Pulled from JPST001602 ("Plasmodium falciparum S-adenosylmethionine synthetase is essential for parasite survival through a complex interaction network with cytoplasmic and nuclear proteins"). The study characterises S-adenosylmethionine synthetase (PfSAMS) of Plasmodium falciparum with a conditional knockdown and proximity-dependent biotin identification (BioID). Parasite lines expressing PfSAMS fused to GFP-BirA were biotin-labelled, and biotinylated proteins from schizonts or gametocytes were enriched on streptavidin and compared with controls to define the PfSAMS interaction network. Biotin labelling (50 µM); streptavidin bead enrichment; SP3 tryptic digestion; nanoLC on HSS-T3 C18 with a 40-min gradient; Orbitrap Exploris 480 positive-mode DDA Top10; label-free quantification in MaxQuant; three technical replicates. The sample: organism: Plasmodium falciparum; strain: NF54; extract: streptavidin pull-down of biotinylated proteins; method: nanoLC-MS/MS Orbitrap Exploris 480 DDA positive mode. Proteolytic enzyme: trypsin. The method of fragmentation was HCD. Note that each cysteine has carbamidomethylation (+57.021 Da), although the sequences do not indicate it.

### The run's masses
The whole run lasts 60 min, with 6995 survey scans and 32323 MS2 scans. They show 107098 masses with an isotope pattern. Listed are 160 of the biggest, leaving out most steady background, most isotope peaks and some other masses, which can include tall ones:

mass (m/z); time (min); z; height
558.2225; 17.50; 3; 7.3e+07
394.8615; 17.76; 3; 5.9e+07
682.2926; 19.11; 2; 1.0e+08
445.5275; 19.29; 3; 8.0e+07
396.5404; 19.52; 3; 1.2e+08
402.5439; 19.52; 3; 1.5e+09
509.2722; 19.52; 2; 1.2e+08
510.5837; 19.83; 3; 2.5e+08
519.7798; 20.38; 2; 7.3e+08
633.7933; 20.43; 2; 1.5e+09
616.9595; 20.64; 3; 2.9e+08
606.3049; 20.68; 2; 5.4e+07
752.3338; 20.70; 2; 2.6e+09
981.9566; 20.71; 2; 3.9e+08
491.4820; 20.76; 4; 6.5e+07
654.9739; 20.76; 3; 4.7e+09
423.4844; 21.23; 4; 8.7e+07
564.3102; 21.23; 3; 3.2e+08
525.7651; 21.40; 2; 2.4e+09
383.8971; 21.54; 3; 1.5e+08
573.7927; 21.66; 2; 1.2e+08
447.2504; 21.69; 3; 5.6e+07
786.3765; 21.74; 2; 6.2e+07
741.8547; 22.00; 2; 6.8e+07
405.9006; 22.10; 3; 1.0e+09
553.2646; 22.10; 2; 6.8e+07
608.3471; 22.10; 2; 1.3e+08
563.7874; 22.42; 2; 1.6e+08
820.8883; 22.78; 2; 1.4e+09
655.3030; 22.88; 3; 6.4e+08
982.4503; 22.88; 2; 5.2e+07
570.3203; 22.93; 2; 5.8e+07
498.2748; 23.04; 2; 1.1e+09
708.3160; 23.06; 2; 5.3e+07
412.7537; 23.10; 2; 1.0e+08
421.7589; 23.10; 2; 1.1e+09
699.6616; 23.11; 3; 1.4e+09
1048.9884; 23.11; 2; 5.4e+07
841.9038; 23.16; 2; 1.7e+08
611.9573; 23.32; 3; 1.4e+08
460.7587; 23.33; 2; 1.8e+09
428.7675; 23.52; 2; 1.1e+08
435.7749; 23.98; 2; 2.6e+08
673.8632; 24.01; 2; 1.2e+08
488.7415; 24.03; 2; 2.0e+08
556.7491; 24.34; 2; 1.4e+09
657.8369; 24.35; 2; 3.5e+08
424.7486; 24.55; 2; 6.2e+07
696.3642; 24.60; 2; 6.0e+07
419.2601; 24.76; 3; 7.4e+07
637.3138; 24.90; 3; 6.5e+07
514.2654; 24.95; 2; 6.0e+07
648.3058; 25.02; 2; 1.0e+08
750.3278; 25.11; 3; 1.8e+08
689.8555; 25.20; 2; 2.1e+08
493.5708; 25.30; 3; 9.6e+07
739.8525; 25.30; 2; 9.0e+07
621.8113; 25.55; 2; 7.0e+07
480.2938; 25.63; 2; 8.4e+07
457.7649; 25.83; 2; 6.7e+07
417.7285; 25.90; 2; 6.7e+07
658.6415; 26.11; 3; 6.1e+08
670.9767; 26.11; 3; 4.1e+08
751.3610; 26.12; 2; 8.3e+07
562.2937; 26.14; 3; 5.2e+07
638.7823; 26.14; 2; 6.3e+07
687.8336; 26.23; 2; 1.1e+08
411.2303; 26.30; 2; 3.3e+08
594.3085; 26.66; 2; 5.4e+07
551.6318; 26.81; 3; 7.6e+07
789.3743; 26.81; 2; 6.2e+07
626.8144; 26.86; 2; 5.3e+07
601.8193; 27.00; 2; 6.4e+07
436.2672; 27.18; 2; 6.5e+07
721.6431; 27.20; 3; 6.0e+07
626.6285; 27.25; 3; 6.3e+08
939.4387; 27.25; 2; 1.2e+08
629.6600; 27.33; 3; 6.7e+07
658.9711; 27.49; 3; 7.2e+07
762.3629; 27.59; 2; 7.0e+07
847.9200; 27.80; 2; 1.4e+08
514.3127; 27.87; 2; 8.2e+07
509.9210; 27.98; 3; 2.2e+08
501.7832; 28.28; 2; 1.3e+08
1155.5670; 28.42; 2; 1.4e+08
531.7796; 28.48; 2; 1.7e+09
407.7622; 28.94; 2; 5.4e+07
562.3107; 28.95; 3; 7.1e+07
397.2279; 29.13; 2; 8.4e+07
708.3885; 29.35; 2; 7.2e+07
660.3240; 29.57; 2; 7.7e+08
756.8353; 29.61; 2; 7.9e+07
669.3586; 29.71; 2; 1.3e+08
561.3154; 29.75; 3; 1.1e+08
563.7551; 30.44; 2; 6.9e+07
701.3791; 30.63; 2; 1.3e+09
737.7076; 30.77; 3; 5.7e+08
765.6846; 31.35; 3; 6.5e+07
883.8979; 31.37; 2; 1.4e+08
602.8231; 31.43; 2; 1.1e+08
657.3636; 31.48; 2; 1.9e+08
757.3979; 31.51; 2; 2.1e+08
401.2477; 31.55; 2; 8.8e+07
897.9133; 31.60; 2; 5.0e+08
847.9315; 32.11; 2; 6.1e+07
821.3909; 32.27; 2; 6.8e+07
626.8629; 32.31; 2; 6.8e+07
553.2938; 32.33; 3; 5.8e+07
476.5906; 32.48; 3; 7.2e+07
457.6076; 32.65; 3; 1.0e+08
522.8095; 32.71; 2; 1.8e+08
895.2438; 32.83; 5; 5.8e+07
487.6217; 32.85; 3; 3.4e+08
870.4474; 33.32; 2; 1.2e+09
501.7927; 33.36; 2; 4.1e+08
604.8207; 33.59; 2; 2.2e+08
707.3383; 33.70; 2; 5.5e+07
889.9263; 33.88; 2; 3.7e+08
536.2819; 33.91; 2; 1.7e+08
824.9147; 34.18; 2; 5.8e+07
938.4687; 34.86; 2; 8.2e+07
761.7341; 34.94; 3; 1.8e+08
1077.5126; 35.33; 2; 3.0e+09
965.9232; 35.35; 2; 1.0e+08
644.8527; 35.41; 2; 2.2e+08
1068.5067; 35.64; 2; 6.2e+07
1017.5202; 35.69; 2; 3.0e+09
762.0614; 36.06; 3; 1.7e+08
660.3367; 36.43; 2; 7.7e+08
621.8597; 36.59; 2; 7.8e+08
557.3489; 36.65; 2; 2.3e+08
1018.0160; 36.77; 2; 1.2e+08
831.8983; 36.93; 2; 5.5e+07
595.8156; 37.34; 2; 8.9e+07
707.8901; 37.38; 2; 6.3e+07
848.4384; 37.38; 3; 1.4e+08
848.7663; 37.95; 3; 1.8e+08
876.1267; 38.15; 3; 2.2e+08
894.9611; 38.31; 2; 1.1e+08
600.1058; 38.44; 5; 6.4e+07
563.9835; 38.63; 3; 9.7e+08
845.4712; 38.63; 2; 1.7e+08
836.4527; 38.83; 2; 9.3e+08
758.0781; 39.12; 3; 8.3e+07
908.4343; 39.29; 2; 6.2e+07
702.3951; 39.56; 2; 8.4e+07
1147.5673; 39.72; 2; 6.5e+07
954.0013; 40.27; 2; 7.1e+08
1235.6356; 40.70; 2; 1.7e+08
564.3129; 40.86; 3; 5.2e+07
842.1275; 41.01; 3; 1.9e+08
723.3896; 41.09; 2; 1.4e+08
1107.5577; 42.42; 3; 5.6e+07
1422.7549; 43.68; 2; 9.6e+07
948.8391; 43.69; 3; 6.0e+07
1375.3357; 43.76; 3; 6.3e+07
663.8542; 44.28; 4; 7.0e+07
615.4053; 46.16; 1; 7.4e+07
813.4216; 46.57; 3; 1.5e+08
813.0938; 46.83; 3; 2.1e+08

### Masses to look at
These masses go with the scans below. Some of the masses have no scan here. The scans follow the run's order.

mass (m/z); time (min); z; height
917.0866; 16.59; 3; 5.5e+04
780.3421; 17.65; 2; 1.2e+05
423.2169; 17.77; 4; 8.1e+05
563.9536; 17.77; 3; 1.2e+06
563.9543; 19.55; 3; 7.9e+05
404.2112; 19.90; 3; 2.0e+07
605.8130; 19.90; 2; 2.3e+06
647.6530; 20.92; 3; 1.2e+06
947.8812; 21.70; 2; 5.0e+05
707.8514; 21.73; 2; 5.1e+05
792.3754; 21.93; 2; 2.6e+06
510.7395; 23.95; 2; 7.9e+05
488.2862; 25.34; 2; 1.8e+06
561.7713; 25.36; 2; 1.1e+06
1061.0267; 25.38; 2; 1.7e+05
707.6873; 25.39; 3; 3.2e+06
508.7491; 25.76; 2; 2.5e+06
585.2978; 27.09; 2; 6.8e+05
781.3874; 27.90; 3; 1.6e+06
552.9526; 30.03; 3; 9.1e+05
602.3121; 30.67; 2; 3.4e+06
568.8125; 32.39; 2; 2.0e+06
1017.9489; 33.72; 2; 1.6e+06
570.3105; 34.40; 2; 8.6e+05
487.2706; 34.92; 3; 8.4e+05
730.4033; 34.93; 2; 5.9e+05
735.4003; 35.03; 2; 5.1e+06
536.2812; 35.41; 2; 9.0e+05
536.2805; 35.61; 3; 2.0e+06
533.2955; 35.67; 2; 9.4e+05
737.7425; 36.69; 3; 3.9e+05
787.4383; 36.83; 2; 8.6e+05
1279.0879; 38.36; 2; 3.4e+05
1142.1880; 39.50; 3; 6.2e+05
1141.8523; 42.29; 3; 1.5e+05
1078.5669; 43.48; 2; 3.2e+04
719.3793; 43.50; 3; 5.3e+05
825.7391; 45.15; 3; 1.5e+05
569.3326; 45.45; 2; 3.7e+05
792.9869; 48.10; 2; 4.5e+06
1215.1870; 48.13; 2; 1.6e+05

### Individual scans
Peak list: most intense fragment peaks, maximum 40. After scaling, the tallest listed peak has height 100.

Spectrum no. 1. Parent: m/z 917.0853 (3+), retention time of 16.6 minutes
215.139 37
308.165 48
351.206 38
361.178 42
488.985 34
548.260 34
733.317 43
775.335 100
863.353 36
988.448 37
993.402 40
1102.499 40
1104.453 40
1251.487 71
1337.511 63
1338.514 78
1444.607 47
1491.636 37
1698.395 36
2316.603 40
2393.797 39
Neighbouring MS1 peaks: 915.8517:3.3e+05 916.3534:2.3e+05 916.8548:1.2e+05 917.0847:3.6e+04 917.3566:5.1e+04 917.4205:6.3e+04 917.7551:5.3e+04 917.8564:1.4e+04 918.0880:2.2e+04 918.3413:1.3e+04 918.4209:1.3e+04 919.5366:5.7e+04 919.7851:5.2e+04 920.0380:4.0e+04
Possible identities: unidentified

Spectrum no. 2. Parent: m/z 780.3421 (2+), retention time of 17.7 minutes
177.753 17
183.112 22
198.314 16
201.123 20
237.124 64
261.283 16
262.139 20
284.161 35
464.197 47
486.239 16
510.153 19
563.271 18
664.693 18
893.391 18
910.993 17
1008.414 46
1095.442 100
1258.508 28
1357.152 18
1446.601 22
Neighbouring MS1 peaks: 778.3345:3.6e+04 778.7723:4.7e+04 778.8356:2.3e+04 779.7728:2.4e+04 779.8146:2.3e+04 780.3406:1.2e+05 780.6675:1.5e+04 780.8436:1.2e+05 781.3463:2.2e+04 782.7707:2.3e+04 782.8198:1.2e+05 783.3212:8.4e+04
Possible identities:
1. LSTYSDDTNVSDDK | 99%
Peaks accounted for: 183.112 [b2-H2O]; 201.123 [b2]; 262.139 [y2]; 284.161 [b3-H2O]; 464.197 [y4]; 563.271 [y5]; 893.391 [y8]; 1008.414 [y9]; 1095.442 [y10]; 1258.508 [y11]; 1446.601 [y13]

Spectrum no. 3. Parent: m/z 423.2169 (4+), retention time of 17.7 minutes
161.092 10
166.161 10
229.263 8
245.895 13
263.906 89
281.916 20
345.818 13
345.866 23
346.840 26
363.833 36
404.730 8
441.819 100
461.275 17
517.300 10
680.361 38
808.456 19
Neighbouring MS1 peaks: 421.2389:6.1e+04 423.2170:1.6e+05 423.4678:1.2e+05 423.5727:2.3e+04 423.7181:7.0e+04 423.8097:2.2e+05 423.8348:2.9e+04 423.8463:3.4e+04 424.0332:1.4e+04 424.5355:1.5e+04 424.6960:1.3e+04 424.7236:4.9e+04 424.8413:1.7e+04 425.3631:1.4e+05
Possible identities:
1. STQHAEDIKYEQLK | 90%
Peaks accounted for: 161.092 [a2]; 404.730 [y6^2]; 461.275 [y7^2]; 517.300 [y4]; 680.361 [y5]; 808.456 [y6]

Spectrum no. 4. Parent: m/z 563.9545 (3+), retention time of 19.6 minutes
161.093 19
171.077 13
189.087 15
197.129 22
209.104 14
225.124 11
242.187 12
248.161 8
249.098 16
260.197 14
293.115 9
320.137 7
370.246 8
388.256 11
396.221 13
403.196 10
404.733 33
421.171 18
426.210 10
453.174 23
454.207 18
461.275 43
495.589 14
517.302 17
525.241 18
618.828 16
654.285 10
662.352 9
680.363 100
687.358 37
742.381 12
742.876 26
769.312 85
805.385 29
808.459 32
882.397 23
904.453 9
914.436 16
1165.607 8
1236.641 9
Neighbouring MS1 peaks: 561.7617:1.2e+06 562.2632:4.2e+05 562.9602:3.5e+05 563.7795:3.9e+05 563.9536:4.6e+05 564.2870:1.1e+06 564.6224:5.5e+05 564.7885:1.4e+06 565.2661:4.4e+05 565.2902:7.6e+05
Same neutral mass as scan 3, at another charge, but 2 min later. Recurring here: that scan's y4, y5, y6, y6^2 and y7^2.
Possible identities:
1. STQHAEDIKYEQLK | 99%
Peaks accounted for: 161.093 [a2]; 171.077 [b2-H2O]; 189.087 [b2]; 209.104 [internal-HA]; 242.187 [y2-H2O]; 260.197 [y2]; 293.115 [internal-YE]; 370.246 [y3-H2O]; 388.256 [y3]; 396.221 [y6-NH3^2]; 404.733 [y6^2]; 421.171 [internal-YEQ]; 426.210 [a4]; 453.174 [internal-HAED]; 454.207 [b4]; 461.275 [y7^2]; 517.302 [y4]; 525.241 [b5]; 618.828 [y10^2]; 654.285 [b6]; 662.352 [y5-H2O]; 680.363 [y5]; 687.358 [y11^2]; 742.381 [y12-H2O^2]; 742.876 [y12-NH3^2]; 769.312 [b7]; 808.459 [y6]; 882.397 [b8]; 1165.607 [y9]; 1236.641 [y10]

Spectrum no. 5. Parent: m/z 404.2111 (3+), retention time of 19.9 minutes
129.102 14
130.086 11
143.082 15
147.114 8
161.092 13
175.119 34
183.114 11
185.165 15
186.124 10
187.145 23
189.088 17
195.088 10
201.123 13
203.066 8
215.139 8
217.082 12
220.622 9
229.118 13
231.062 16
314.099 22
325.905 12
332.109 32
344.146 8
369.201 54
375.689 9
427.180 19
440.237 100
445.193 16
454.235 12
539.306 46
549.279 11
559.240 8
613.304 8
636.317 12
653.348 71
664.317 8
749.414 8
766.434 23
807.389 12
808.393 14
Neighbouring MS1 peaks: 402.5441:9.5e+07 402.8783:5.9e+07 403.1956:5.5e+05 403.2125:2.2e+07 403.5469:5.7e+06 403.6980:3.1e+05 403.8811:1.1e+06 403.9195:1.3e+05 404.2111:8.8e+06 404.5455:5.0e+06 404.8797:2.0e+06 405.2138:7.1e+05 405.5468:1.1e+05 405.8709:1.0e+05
Possible identities:
1. IDDTLNVAGHR | 99%
Peaks accounted for: 175.119 [y1]; 187.145 [internal-TL-CO]; 189.088 [internal-DT-CO]; 195.088 [internal-GH]; 201.123 [a2]; 203.066 [internal-DD-CO]; 215.139 [internal-TL]; 217.082 [internal-DT]; 220.622 [y4^2]; 229.118 [b2]; 231.062 [internal-DD]; 314.099 [internal-DDT-H2O]; 332.109 [internal-DDT]; 344.146 [b3]; 369.201 [y3]; 427.180 [b4-H2O]; 440.237 [y4]; 445.193 [b4]; 539.306 [y5]; 636.317 [y6-NH3]; 653.348 [y6]; 766.434 [y7]

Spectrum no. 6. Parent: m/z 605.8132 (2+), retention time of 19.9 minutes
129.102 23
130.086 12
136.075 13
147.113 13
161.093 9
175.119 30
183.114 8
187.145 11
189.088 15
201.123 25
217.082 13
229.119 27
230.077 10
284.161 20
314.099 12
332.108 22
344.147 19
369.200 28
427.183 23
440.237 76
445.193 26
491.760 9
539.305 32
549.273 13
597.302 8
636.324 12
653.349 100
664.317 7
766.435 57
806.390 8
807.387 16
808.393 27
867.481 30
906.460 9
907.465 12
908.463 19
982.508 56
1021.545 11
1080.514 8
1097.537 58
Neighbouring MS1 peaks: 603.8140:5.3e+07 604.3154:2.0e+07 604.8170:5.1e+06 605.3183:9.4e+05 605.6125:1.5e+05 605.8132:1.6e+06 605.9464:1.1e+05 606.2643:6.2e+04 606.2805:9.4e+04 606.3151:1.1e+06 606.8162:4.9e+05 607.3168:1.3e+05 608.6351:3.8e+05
The same neutral mass as scan 5, at another charge and at about the same time. Recurring here: that scan's b3, b4, y1, y3, y4, y5, y6 and y7.
Possible identities:
1. IDDTLNVAGHR | 99%
Peaks accounted for: 175.119 [y1]; 189.088 [internal-DT-CO]; 201.123 [a2]; 217.082 [internal-DT]; 229.119 [b2]; 314.099 [internal-DDT-H2O]; 332.108 [internal-DDT]; 344.147 [b3]; 369.200 [y3]; 427.183 [b4-H2O]; 440.237 [y4]; 445.193 [b4]; 491.760 [y9^2]; 539.305 [y5]; 549.273 [y10^2]; 597.302 [parent-NH3^2]; 636.324 [y6-NH3]; 653.349 [y6]; 766.435 [y7]; 867.481 [y8]; 982.508 [y9]; 1080.514 [y10-NH3]; 1097.537 [y10]

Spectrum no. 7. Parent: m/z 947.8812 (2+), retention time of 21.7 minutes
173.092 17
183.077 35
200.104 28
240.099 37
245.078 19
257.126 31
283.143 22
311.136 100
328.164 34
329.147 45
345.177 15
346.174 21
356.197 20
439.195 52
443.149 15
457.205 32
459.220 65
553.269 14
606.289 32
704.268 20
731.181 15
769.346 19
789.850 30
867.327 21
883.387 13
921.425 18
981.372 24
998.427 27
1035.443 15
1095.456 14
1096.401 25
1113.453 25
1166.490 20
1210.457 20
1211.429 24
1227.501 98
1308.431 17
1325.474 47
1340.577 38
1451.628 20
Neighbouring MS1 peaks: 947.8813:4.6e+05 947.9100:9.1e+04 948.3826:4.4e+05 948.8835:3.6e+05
Possible identities:
1. EAQQINDDNYFNS(+79.97)EK | 95%
Peaks accounted for: 173.092 [a2]; 183.077 [b2-H2O]; 200.104 [internal-AQ]; 257.126 [internal-QQ]; 311.136 [b3-H2O]; 328.164 [internal-AQQ]; 329.147 [b3]; 345.177 [y3-H3PO4]; 439.195 [b4-H2O]; 457.205 [b4]; 459.220 [y4-H3PO4]; 553.269 [b5-NH3]; 606.289 [y5-H3PO4]; 704.268 [y5]; 769.346 [y6-H3PO4]; 867.327 [y6]; 981.372 [y7]; 998.427 [y8-H3PO4]; 1096.401 [y8]; 1113.453 [y9-H3PO4]; 1211.429 [y9]; 1227.501 [y10-H3PO4]; 1325.474 [y10]; 1340.577 [y11-H3PO4]

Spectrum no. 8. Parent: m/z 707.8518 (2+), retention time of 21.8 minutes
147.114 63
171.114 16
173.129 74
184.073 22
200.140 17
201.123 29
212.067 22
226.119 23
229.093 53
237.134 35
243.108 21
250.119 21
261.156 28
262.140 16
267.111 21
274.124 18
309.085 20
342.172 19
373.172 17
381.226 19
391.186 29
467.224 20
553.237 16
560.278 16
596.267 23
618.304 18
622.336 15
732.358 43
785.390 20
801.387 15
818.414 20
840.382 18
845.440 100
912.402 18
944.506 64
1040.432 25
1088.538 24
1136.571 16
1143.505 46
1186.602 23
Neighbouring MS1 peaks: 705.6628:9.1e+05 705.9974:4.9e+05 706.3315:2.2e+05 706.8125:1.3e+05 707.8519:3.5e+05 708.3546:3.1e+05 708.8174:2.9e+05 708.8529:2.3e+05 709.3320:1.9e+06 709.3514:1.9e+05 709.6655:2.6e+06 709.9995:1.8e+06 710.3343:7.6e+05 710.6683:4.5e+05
Possible identities:
1. NNNQVLNNIEDK | 99%
Peaks accounted for: 147.114 [y1]; 212.067 [b2-NH3]; 229.093 [b2]; 243.108 [internal-NQ]; 262.140 [y2]; 373.172 [y3-H2O]; 391.186 [y3]; 553.237 [b5-NH3]; 618.304 [y5]; 732.358 [y6]; 845.440 [y7]; 944.506 [y8]; 1186.602 [y10]

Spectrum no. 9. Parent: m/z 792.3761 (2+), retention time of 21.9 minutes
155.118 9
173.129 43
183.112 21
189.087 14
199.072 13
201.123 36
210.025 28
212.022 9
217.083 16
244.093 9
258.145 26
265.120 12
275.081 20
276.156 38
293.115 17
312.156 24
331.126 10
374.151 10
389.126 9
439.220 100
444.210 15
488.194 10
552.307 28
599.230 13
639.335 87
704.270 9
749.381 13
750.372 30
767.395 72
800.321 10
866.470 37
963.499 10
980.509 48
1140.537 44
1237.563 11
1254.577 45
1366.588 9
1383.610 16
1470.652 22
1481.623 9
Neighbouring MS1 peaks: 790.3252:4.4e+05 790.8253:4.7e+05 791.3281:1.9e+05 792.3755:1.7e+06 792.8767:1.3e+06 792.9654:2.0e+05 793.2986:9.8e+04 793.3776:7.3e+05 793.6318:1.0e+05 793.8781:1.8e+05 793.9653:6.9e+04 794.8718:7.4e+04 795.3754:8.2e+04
Possible identities:
1. LSENCNVQSIYEK | 99%
Peaks accounted for: 173.129 [a2]; 183.112 [b2-H2O]; 189.087 [internal-SE-CO]; 199.072 [internal-SE-H2O]; 201.123 [b2]; 217.083 [internal-SE]; 244.093 [internal-EN]; 258.145 [y2-H2O]; 265.120 [internal-YE-CO]; 275.081 [internal-NC]; 276.156 [y2]; 293.115 [internal-YE]; 312.156 [b3-H2O]; 331.126 [internal-SEN]; 374.151 [internal-CNV]; 389.126 [internal-NCN]; 439.220 [y3]; 444.210 [b4]; 488.194 [internal-NCNV]; 552.307 [y4]; 639.335 [y5]; 749.381 [y6-H2O]; 750.372 [y6-NH3]; 767.395 [y6]; 800.321 [b7-NH3]; 866.470 [y7]; 980.509 [y8]; 1140.537 [y9]; 1237.563 [y10-NH3]; 1254.577 [y10]; 1366.588 [y11-NH3]; 1383.610 [y11]; 1470.652 [y12]

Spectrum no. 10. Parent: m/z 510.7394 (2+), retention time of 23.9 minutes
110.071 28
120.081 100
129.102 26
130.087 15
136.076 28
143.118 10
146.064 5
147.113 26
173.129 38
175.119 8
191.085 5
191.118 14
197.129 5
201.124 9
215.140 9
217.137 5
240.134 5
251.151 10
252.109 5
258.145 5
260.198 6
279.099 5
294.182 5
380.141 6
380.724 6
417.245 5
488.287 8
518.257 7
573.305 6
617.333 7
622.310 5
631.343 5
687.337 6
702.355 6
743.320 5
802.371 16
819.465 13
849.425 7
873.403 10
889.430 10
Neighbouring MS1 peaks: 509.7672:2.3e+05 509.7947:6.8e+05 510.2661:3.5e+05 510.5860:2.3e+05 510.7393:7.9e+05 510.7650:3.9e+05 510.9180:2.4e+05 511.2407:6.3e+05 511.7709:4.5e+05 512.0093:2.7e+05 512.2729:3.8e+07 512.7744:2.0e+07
Possible identities:
1. FADYETFK | 99%
Peaks accounted for: 120.081 [imm F]; 129.102 [y1-H2O]; 130.087 [y1-NH3]; 136.076 [imm Y]; 147.113 [y1]; 191.118 [a2]; 279.099 [internal-DY]; 294.182 [y2]; 687.337 [y5]; 802.371 [y6]; 873.403 [y7]

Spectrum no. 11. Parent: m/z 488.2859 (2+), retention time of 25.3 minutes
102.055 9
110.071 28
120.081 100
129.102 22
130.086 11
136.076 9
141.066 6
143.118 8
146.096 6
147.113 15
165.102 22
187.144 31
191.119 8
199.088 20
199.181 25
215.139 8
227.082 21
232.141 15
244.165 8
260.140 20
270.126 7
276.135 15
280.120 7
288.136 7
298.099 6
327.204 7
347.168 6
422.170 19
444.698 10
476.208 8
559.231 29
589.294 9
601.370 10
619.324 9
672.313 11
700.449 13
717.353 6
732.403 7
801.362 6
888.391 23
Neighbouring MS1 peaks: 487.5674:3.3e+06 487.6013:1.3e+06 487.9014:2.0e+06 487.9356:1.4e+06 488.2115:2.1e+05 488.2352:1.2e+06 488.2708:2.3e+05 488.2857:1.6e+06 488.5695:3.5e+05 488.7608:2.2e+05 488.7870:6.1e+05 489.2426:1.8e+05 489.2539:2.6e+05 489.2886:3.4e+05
Possible identities:
1. FQVLNVQK | 90%
Peaks accounted for: 120.081 [imm F]; 129.102 [y1-H2O]; 130.086 [y1-NH3]; 147.113 [y1]; 276.135 [b2]; 327.204 [internal-VLN]; 601.370 [y5]; 700.449 [y6]

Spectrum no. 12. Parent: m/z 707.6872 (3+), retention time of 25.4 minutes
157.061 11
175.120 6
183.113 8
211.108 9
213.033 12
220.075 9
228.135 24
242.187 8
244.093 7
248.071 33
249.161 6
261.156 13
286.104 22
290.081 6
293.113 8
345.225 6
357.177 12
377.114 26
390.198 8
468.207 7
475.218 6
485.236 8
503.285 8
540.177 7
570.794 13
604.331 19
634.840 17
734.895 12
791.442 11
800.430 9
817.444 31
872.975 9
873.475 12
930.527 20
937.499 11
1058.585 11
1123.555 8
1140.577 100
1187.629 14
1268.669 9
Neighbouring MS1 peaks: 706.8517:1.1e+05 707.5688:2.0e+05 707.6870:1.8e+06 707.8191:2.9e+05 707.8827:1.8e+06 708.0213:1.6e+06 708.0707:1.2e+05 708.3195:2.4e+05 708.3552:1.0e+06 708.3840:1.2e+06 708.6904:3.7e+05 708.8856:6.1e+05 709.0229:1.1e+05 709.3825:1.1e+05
Possible identities:
1. SCEYISLKPNENNNIVAR | 99%
Peaks accounted for: 175.120 [y1]; 220.075 [a2]; 242.187 [internal-LK]; 244.093 [internal-NE]; 248.071 [b2]; 290.081 [internal-CE]; 293.113 [internal-EY]; 345.225 [y3]; 377.114 [b3]; 540.177 [b4]; 570.794 [y10^2]; 634.840 [y11^2]; 734.895 [y13^2]; 791.442 [y14^2]; 800.430 [y7]; 872.975 [y15^2]; 873.475 [y15^2 M+1]; 937.499 [y16^2]; 1123.555 [y10-NH3]; 1140.577 [y10]; 1268.669 [y11]
Likely interfering peptide: LNEQINVTLENK, 2+, precursor 707.88. Ions: 228.135 [b2]; 261.156 [y2]; 357.177 [b3]; 390.198 [y3]; 485.236 [b4]; 503.285 [y4]; 604.331 [y5]; 817.444 [y7]; 930.527 [y8]; 1058.585 [y9]; 1187.629 [y10]

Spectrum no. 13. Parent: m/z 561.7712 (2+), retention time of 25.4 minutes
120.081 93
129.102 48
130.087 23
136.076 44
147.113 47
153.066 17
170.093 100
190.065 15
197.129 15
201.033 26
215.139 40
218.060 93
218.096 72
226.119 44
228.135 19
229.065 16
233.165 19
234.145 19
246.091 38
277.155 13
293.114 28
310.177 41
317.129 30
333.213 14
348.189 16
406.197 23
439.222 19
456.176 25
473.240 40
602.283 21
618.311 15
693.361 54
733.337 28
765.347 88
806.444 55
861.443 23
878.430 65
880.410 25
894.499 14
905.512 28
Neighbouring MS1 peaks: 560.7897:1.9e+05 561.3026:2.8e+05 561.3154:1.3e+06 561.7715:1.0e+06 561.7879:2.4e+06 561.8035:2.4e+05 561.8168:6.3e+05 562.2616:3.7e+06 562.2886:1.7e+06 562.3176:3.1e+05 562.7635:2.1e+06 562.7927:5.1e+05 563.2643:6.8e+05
Possible identities:
1. ELFDDENIK | 99%
Peaks accounted for: 120.081 [imm F]; 129.102 [y1-H2O]; 130.087 [y1-NH3]; 147.113 [y1]; 215.139 [a2]; 618.311 [y5]; 733.337 [y6]; 880.410 [y7]
Likely interfering peptide: GCVLSAAMVSK, 2+, precursor 561.79. Ions: 218.060 [b2]; 234.145 [y2]; 317.129 [b3]; 333.213 [y3]; 693.361 [y7]; 806.444 [y8]; 905.512 [y9]

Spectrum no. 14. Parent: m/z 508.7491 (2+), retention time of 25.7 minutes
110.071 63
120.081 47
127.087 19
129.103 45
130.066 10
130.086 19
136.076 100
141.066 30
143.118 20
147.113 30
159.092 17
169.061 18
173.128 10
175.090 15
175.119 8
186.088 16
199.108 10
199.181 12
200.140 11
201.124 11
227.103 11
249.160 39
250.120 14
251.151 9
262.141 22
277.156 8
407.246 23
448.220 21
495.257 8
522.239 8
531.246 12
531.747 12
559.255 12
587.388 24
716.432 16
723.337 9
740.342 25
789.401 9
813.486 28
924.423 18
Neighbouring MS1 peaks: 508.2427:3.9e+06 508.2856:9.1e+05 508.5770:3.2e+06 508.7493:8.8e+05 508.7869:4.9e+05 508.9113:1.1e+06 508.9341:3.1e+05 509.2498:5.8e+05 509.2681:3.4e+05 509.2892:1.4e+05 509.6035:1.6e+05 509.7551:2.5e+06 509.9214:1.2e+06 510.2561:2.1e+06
Possible identities:
1. YLNMSNFK | 90%
Peaks accounted for: 120.081 [imm F]; 129.103 [y1-H2O]; 130.086 [y1-NH3]; 136.076 [imm Y]; 147.113 [y1]; 249.160 [a2]; 277.156 [b2]; 495.257 [y4]; 522.239 [b4]; 740.342 [y6]

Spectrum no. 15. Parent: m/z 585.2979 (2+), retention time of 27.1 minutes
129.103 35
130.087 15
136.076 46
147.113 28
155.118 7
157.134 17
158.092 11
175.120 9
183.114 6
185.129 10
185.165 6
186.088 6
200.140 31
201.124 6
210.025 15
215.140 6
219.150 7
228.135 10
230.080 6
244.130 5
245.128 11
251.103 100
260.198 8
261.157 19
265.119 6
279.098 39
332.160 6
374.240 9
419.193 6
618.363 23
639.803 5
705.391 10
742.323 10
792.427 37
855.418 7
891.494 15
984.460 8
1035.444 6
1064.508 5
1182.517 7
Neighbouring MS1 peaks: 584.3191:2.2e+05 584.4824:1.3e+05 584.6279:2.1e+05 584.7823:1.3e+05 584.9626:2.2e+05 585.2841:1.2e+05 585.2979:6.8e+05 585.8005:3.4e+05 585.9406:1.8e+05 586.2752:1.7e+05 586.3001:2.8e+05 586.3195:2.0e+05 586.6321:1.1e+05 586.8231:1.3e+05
Possible identities:
1. DYVSSPFINK | 99%
Peaks accounted for: 129.103 [y1-H2O]; 130.087 [y1-NH3]; 136.076 [imm Y]; 147.113 [y1]; 200.140 [internal-IN-CO]; 228.135 [internal-IN]; 244.130 [y2-NH3]; 245.128 [internal-PF]; 251.103 [a2]; 261.157 [y2]; 279.098 [b2]; 332.160 [internal-SPF]; 374.240 [y3]; 419.193 [internal-SSPF]; 618.363 [y5]; 705.391 [y6]; 792.427 [y7]; 891.494 [y8]

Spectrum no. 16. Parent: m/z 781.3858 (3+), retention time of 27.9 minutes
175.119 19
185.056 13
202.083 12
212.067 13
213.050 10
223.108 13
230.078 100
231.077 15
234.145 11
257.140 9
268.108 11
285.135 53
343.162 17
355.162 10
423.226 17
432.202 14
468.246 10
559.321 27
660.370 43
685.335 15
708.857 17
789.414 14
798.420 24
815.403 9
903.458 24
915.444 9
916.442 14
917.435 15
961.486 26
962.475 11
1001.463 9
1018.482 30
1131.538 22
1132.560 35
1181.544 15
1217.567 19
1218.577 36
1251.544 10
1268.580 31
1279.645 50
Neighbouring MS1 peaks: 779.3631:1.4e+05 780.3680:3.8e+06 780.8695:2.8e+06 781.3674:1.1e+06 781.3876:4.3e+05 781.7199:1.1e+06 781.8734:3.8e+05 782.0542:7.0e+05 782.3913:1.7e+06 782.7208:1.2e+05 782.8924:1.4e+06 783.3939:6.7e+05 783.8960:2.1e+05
Possible identities:
1. MAKPQEIYISYDNETGEVVR | 99%
Peaks accounted for: 175.119 [y1]; 355.162 [internal-PQE]; 468.246 [internal-PQEI]; 559.321 [y5]; 660.370 [y6]; 685.335 [b6]; 789.414 [y7]; 798.420 [b7]; 903.458 [y8]; 961.486 [b8]; 1001.463 [y9-NH3]; 1018.482 [y9]; 1181.544 [y10]; 1251.544 [y11-NH3]; 1268.580 [y11]
Likely interfering peptide: DNLSSQTYEVFEK, 2+, precursor 780.37. Ions: 230.078 [b2]; 343.162 [b3]; 423.226 [y3]; 915.444 [y7]; 1217.567 [y10]

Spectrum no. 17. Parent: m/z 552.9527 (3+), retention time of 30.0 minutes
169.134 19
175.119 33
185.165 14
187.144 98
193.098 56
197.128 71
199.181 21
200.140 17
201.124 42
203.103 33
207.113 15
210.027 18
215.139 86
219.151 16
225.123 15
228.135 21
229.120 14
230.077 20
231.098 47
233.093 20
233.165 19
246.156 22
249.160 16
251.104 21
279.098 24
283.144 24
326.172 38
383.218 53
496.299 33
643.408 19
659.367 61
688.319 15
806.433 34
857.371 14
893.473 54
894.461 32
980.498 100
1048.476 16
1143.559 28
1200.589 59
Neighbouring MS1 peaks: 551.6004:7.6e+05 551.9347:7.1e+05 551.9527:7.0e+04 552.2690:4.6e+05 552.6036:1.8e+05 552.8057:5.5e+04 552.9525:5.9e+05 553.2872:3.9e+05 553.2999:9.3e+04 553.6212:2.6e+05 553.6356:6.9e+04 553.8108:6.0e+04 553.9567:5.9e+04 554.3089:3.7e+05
Possible identities:
1. ITELGYSSFYIHAR | 99%
Peaks accounted for: 175.119 [y1]; 187.144 [a2]; 197.128 [b2-H2O]; 203.103 [internal-TE-CO]; 215.139 [b2]; 231.098 [internal-TE]; 233.093 [internal-YS-H2O]; 246.156 [y2]; 251.104 [internal-YS]; 326.172 [b3-H2O]; 383.218 [y3]; 496.299 [y4]; 659.367 [y5]; 806.433 [y6]; 893.473 [y7]; 980.498 [y8]; 1143.559 [y9]; 1200.589 [y10]

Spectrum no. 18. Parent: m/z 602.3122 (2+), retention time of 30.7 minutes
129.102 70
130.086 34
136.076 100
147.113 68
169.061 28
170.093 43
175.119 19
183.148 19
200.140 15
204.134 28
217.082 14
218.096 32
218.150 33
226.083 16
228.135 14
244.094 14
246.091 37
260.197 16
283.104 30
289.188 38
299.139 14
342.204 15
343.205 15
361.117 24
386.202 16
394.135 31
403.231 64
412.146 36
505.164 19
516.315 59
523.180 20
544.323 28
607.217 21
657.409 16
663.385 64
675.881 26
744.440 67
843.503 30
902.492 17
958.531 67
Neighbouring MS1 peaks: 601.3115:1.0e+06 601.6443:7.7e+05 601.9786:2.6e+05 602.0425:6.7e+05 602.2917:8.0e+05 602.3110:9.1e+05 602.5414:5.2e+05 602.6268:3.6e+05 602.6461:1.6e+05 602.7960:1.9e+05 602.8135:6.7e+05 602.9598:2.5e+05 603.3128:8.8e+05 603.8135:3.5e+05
Possible identities:
1. NMDVSIANALR | 99%
Peaks accounted for: 175.119 [y1]; 218.096 [a2]; 246.091 [b2]; 361.117 [b3]; 386.202 [internal-SIAN]; 544.323 [y5]; 657.409 [y6]; 744.440 [y7]; 843.503 [y8]; 958.531 [y9]

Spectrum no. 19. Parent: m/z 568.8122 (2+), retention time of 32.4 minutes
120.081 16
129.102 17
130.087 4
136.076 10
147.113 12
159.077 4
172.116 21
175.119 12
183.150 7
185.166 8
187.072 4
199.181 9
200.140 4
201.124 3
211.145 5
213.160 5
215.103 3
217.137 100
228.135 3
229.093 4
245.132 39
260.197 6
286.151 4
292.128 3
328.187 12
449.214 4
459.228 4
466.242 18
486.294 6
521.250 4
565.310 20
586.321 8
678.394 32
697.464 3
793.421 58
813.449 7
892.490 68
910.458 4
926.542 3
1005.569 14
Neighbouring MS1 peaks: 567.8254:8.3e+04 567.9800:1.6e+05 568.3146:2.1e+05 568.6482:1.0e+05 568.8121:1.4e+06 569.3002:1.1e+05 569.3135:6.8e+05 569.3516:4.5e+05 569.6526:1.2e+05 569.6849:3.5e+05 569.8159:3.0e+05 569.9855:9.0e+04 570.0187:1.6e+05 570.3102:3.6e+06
Possible identities:
1. MLVDLVYQR | 99%
Peaks accounted for: 136.076 [imm Y]; 175.119 [y1]; 185.166 [internal-LV-CO]; 213.160 [internal-LV]; 215.103 [internal-VD]; 217.137 [a2]; 245.132 [b2]; 286.151 [y2-NH3]; 292.128 [internal-YQ]; 328.187 [internal-LVD]; 449.214 [y3-NH3]; 459.228 [b4]; 466.242 [y3]; 565.310 [y4]; 678.394 [y5]; 793.421 [y6]; 892.490 [y7]; 1005.569 [y8]

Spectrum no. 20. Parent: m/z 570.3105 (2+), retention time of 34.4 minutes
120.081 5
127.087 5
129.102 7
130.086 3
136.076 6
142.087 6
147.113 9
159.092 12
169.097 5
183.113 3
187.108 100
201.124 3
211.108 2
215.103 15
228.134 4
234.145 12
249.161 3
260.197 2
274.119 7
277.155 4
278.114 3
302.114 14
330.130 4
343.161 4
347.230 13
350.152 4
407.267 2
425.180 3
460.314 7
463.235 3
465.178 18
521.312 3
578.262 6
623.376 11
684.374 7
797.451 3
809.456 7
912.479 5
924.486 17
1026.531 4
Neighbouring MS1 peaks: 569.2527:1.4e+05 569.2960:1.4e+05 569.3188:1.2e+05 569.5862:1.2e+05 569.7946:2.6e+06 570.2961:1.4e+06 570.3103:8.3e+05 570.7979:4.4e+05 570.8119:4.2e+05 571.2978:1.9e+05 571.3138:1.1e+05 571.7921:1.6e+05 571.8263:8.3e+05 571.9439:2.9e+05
Possible identities:
1. LNDIYNFLK | 99%
Peaks accounted for: 120.081 [imm F]; 129.102 [y1-H2O]; 130.086 [y1-NH3]; 136.076 [imm Y]; 147.113 [y1]; 211.108 [b2-NH3]; 228.134 [b2]; 260.197 [y2]; 343.161 [b3]; 407.267 [y3]; 521.312 [y4]; 684.374 [y5]; 797.451 [y6]; 912.479 [y7]; 1026.531 [y8]

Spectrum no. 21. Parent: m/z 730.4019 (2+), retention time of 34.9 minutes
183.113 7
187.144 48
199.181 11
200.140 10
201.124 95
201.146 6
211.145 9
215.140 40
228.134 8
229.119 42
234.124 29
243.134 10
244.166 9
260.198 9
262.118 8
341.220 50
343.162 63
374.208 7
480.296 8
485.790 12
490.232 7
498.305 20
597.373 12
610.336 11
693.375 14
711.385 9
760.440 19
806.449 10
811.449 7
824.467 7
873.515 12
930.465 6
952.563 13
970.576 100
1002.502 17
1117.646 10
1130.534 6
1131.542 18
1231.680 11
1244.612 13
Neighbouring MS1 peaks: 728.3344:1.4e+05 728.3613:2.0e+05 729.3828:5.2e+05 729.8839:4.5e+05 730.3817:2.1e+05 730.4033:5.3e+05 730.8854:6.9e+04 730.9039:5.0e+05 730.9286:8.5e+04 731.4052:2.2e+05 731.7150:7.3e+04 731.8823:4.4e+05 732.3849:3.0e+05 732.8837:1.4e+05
Possible identities:
1. DINFPLYVHTLK | 99%
Peaks accounted for: 187.144 [internal-TL-CO]; 200.140 [internal-IN-CO]; 201.124 [a2]; 211.145 [internal-PL]; 215.140 [internal-TL]; 228.134 [internal-IN]; 229.119 [b2]; 234.124 [internal-NF-CO]; 260.198 [y2]; 262.118 [internal-NF]; 343.162 [b3]; 374.208 [internal-PLY]; 480.296 [y4-H2O]; 485.790 [y8^2]; 490.232 [b4]; 498.305 [y4]; 597.373 [y5]; 610.336 [internal-PLYVH]; 711.385 [internal-PLYVHT]; 760.440 [y6]; 873.515 [y7]; 952.563 [y8-H2O]; 970.576 [y8]; 1117.646 [y9]; 1231.680 [y10]

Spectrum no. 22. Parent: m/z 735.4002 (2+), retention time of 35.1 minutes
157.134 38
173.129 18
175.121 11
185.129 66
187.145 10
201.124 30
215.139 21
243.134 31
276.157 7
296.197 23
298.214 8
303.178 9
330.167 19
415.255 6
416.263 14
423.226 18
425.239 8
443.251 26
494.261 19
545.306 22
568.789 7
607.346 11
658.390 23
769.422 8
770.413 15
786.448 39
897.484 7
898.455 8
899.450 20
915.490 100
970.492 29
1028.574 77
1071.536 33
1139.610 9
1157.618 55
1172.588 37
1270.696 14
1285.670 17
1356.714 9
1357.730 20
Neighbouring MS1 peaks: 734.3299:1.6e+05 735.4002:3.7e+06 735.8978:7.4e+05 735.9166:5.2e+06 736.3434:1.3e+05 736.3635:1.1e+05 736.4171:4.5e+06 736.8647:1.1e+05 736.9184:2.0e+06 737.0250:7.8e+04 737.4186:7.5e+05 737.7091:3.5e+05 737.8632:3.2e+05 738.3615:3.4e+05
Possible identities:
1. IALTTAEYLAFEK | 99%
Peaks accounted for: 157.134 [a2]; 185.129 [b2]; 276.157 [y2]; 298.214 [b3]; 423.226 [y3]; 494.261 [y4]; 607.346 [y5]; 770.413 [y6]; 899.450 [y7]; 970.492 [y8]; 1071.536 [y9]; 1172.588 [y10]; 1285.670 [y11]; 1356.714 [y12]

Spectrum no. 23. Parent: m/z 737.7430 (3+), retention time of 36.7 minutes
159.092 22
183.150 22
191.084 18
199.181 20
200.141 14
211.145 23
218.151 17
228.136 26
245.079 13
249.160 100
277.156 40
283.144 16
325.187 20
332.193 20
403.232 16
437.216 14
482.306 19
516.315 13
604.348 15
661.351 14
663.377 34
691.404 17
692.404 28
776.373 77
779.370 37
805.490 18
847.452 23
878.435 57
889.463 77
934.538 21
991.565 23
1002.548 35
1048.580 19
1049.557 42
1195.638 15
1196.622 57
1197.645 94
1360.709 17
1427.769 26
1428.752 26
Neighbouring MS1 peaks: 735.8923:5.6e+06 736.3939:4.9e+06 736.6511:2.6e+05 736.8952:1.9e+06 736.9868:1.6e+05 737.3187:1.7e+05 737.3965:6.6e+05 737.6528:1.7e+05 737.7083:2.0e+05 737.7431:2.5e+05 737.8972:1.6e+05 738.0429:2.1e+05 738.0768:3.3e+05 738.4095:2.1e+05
Possible identities:
1. MSPINLKPTNILLDESLNAK | 90%
Peaks accounted for: 191.084 [a2]; 200.141 [y2-H2O]; 218.151 [y2]; 325.187 [internal-PIN]; 332.193 [y3]; 661.351 [y6]; 776.373 [y7]; 889.463 [y8]; 1002.548 [y9]; 1427.769 [y13]
Likely interfering peptide: LGEHNIDVLEGNEQFINAAK, 3+, precursor 737.71. Ions: 403.232 [y4]; 437.216 [b4]; 516.315 [y5]; 779.370 [b7]; 878.435 [b8]

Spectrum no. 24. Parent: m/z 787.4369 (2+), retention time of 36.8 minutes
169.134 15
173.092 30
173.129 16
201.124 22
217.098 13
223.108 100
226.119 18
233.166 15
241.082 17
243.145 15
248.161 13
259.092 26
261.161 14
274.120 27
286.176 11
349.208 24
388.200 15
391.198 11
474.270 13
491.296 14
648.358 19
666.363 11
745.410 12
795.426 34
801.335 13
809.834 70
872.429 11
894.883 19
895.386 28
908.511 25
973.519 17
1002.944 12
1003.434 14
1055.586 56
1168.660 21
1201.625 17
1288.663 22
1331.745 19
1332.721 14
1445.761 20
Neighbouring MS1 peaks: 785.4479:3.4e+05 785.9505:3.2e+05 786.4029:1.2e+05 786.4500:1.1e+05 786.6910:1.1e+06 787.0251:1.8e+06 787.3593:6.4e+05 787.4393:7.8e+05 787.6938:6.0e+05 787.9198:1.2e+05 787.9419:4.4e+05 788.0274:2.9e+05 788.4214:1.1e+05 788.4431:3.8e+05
Possible identities:
1. KNYIFIFGEITTK | 99%
Peaks accounted for: 226.119 [b2-NH3]; 243.145 [b2]; 248.161 [y2]; 349.208 [y3]; 388.200 [b3-H2O]; 391.198 [internal-NYI]; 648.358 [y6]; 666.363 [b5]; 795.426 [y7]; 908.511 [y8]; 1055.586 [y9]; 1168.660 [y10]; 1331.745 [y11]; 1445.761 [y12]
Likely interfering peptide: TALSDIEVNLEEIK, 2+, precursor 787.42. Ions: 173.092 [b2]; 286.176 [b3]; 745.410 [y6]; 973.519 [y8]; 1288.663 [y11]

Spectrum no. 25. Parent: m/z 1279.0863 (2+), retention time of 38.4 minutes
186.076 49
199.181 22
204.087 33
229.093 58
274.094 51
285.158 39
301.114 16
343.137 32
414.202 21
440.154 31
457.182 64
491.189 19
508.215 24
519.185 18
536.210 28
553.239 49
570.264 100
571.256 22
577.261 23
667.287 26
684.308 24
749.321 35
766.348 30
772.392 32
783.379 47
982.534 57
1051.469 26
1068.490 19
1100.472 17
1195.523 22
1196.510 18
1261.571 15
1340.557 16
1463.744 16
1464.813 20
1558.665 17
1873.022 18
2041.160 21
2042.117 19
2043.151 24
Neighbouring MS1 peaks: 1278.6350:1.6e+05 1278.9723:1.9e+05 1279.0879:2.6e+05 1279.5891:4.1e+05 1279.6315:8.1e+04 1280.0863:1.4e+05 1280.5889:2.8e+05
Possible identities:
1. NNNNINVDGINNFDQYEGNLLY | 90%
Peaks accounted for: 229.093 [b2]; 285.158 [internal-GIN]; 301.114 [internal-EGN]; 343.137 [b3]; 414.202 [internal-EGNL]; 440.154 [b4-NH3]; 457.182 [b4]; 491.189 [internal-NNFD]; 553.239 [b5-NH3]; 570.264 [b5]; 667.287 [b6-NH3]; 684.308 [b6]; 766.348 [b7-NH3]; 783.379 [b7]; 1051.469 [b10-NH3]; 1068.490 [b10]; 1261.571 [y10]; 1558.665 [b14]

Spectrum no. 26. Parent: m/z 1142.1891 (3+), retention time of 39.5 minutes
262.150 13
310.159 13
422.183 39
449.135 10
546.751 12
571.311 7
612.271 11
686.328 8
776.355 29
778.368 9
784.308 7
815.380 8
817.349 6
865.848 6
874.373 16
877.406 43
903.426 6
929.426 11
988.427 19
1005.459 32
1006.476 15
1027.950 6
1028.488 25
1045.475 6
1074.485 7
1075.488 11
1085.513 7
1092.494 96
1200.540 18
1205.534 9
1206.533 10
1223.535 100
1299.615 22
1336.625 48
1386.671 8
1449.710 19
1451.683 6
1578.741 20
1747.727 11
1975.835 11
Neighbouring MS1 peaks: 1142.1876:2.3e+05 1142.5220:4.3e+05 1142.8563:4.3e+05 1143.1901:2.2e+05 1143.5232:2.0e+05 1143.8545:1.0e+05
Possible identities:
1. VKDLDDENVGDVSMDDVELIMSQTK(+226.08)CSR | 90%
Peaks accounted for: 262.150 [y2]; 422.183 [y3]; 449.135 [internal-SMDD]; 546.751 [y7^2]; 571.311 [b5]; 612.271 [y8^2]; 686.328 [b6]; 776.355 [y4]; 815.380 [b7]; 865.848 [b16-NH3^2]; 874.373 [b16^2]; 877.406 [y5]; 929.426 [b8]; 988.427 [b18^2]; 1005.459 [y6]; 1028.488 [b9]; 1074.485 [y7-H2O]; 1085.513 [b10]; 1092.494 [y7]; 1200.540 [b11]; 1205.534 [y8-H2O]; 1206.533 [y8-H2O M+1]; 1223.535 [y8]; 1299.615 [b12]; 1336.625 [y9]; 1449.710 [y10]; 1578.741 [y11]; 1747.727 [b16]; 1975.835 [b18]

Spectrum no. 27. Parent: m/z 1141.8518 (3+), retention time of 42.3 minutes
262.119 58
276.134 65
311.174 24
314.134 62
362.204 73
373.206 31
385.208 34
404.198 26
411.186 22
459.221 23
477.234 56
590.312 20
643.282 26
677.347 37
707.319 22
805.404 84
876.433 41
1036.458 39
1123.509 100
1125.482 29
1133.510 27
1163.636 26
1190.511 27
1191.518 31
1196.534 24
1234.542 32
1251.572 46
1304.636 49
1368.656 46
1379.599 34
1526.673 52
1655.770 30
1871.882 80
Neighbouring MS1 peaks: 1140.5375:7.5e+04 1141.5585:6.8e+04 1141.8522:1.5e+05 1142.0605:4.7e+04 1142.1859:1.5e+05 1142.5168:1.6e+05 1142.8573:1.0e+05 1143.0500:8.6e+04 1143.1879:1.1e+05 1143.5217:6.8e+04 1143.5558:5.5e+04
Possible identities:
1. FNVGEATDCPVFDGLFQFQQSCAGASIDGASK | 90%
Peaks accounted for: 262.119 [b2]; 276.134 [internal-FQ]; 362.204 [y4]; 459.221 [y5-H2O]; 477.234 [y5]; 590.312 [y6]; 677.347 [y7]; 805.404 [y9]; 876.433 [y10]; 1036.458 [y11]; 1123.509 [y12]; 1190.511 [b11]; 1191.518 [b11 M+1]; 1234.542 [y13-NH3]; 1251.572 [y13]; 1379.599 [y14]; 1526.673 [y15]

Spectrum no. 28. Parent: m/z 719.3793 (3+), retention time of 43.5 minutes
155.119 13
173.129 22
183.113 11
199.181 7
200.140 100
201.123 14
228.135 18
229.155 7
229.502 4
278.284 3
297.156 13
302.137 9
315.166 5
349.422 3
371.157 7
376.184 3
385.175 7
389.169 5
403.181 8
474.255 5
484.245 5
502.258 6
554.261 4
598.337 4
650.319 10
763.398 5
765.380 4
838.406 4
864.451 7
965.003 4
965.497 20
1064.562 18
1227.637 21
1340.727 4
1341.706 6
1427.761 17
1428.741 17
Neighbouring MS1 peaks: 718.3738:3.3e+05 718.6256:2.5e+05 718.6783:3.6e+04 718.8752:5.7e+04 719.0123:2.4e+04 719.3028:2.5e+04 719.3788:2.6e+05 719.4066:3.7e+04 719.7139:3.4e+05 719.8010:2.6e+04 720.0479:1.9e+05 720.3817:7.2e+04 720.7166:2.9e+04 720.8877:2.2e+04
Possible identities:
1. NISISDVSLYVTTIMEDKK | 99%
Peaks accounted for: 173.129 [internal-IS-CO]; 183.113 [internal-IS-H2O]; 200.140 [a2]; 201.123 [internal-IS]; 228.135 [b2]; 297.156 [b3-H2O]; 302.137 [internal-SDV]; 315.166 [b3]; 389.169 [internal-SDVS]; 403.181 [internal-SISD]; 474.255 [y8-H2O^2]; 502.258 [y4-NH3]; 650.319 [y5]; 763.398 [y6]; 864.451 [y7]; 965.003 [y17^2]; 965.497 [y8]; 1064.562 [y9]; 1227.637 [y10]; 1340.727 [y11]; 1427.761 [y12]

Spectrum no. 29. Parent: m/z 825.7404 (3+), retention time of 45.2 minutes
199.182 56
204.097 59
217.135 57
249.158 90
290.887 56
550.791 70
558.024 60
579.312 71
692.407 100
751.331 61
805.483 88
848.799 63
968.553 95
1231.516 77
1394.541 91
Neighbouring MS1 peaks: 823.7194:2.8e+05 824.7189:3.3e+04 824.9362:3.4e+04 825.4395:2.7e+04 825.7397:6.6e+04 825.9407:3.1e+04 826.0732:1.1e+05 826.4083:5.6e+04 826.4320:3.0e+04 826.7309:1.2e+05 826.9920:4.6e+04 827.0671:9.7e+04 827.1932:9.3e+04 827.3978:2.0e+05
Possible identities:
1. VGDIEFHACSDYIYLLMTLSK | 90%
Peaks accounted for: 579.312 [y5]; 692.407 [y6]; 805.483 [y7]; 968.553 [y8]; 1231.516 [b11]; 1394.541 [b12]

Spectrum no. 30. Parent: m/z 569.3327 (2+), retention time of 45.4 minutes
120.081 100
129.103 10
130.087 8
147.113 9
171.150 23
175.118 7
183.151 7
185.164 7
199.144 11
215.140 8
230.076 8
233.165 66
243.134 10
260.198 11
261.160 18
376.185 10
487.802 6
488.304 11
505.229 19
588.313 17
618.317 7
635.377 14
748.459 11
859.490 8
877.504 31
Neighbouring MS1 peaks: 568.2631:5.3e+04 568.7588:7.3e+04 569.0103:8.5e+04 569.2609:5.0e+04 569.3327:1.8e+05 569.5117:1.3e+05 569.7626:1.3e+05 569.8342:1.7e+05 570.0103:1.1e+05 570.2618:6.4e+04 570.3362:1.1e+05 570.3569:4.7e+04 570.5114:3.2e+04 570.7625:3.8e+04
Possible identities:
1. FLEIFDIIK | 99%
Peaks accounted for: 120.081 [imm F]; 129.103 [y1-H2O]; 130.087 [y1-NH3]; 147.113 [y1]; 215.140 [internal-LE-CO]; 233.165 [a2]; 243.134 [internal-LE]; 260.198 [y2]; 261.160 [b2]; 376.185 [internal-IFD]; 488.304 [y4]; 505.229 [internal-EIFD]; 635.377 [y5]; 748.459 [y6]; 859.490 [y7-H2O]; 877.504 [y7]

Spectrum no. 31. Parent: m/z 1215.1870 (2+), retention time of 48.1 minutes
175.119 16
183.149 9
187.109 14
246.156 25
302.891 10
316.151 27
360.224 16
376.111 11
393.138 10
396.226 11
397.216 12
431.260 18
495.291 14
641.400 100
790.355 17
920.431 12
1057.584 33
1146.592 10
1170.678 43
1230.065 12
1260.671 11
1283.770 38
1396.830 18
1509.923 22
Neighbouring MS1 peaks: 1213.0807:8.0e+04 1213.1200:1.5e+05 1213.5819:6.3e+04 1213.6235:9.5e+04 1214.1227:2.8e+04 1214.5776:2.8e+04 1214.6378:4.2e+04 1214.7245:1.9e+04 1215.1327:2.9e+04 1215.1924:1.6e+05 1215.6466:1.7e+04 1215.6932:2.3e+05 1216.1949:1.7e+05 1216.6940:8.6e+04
Possible identities:
1. SVEVYNDILLLLSDTIPIANVK | 90%
Peaks accounted for: 187.109 [b2]; 316.151 [b3]; 360.224 [y3]; 393.138 [internal-YND]; 396.226 [internal-PIAN]; 397.216 [b4-H2O]; 431.260 [y4]; 495.291 [internal-PIANV]; 641.400 [y6]; 920.431 [b8]; 1057.584 [y10]; 1146.592 [b10]; 1170.678 [y11]; 1283.770 [y12]; 1396.830 [y13]; 1509.923 [y14]

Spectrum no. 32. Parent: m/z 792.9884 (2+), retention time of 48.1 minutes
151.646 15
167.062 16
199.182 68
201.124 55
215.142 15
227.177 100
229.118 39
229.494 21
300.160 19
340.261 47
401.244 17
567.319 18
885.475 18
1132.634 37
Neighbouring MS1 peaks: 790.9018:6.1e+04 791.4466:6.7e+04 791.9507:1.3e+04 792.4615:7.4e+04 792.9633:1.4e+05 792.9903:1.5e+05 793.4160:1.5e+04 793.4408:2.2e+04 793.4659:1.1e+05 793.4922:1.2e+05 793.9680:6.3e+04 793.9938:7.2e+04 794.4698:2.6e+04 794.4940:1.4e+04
Possible identities:
1. LIIIPLDAFLLDTK | 60%
2. anything else | 40%
Peaks accounted for: 199.182 [a2]; 201.124 [internal-LD-CO]; 227.177 [b2]; 229.118 [internal-LD]; 340.261 [b3]; 1132.634 [y10]

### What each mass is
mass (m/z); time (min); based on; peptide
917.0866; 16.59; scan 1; unassigned
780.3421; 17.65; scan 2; LSTYSDDTNVSDDK
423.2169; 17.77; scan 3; STQHAEDIKYEQLK
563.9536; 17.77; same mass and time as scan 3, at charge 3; STQHAEDIKYEQLK
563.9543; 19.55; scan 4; STQHAEDIKYEQLK
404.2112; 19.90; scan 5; IDDTLNVAGHR
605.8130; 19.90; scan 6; IDDTLNVAGHR
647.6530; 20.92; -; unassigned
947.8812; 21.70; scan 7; EAQQINDDNYFNS(+79.97)EK
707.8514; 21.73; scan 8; NNNQVLNNIEDK
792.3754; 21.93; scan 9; LSENCNVQSIYEK
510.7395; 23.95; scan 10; FADYETFK
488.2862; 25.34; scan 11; FQVLNVQK
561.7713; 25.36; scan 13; ELFDDENIK
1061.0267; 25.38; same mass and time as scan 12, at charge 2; SCEYISLKPNENNNIVAR
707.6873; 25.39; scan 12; SCEYISLKPNENNNIVAR
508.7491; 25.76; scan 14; YLNMSNFK
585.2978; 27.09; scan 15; DYVSSPFINK
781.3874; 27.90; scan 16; MAKPQEIYISYDNETGEVVR
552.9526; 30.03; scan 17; ITELGYSSFYIHAR
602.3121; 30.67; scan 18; NMDVSIANALR
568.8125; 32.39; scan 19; MLVDLVYQR
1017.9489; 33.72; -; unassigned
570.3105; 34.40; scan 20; LNDIYNFLK
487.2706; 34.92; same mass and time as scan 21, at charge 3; DINFPLYVHTLK
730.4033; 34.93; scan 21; DINFPLYVHTLK
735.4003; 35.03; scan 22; IALTTAEYLAFEK
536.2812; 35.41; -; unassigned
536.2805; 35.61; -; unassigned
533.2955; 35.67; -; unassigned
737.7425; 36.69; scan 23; MSPINLKPTNILLDESLNAK
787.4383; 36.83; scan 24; KNYIFIFGEITTK
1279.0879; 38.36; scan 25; NNNNINVDGINNFDQYEGNLLY
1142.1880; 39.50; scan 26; VKDLDDENVGDVSMDDVELIMSQTK(+226.08)CSR
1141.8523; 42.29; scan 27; FNVGEATDCPVFDGLFQFQQSCAGASIDGASK
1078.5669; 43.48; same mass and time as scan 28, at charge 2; NISISDVSLYVTTIMEDKK
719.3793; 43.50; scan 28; NISISDVSLYVTTIMEDKK
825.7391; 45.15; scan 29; VGDIEFHACSDYIYLLMTLSK
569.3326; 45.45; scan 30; FLEIFDIIK
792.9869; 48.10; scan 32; LIIIPLDAFLLDTK (uncertain)
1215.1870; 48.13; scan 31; SVEVYNDILLLLSDTIPIANVK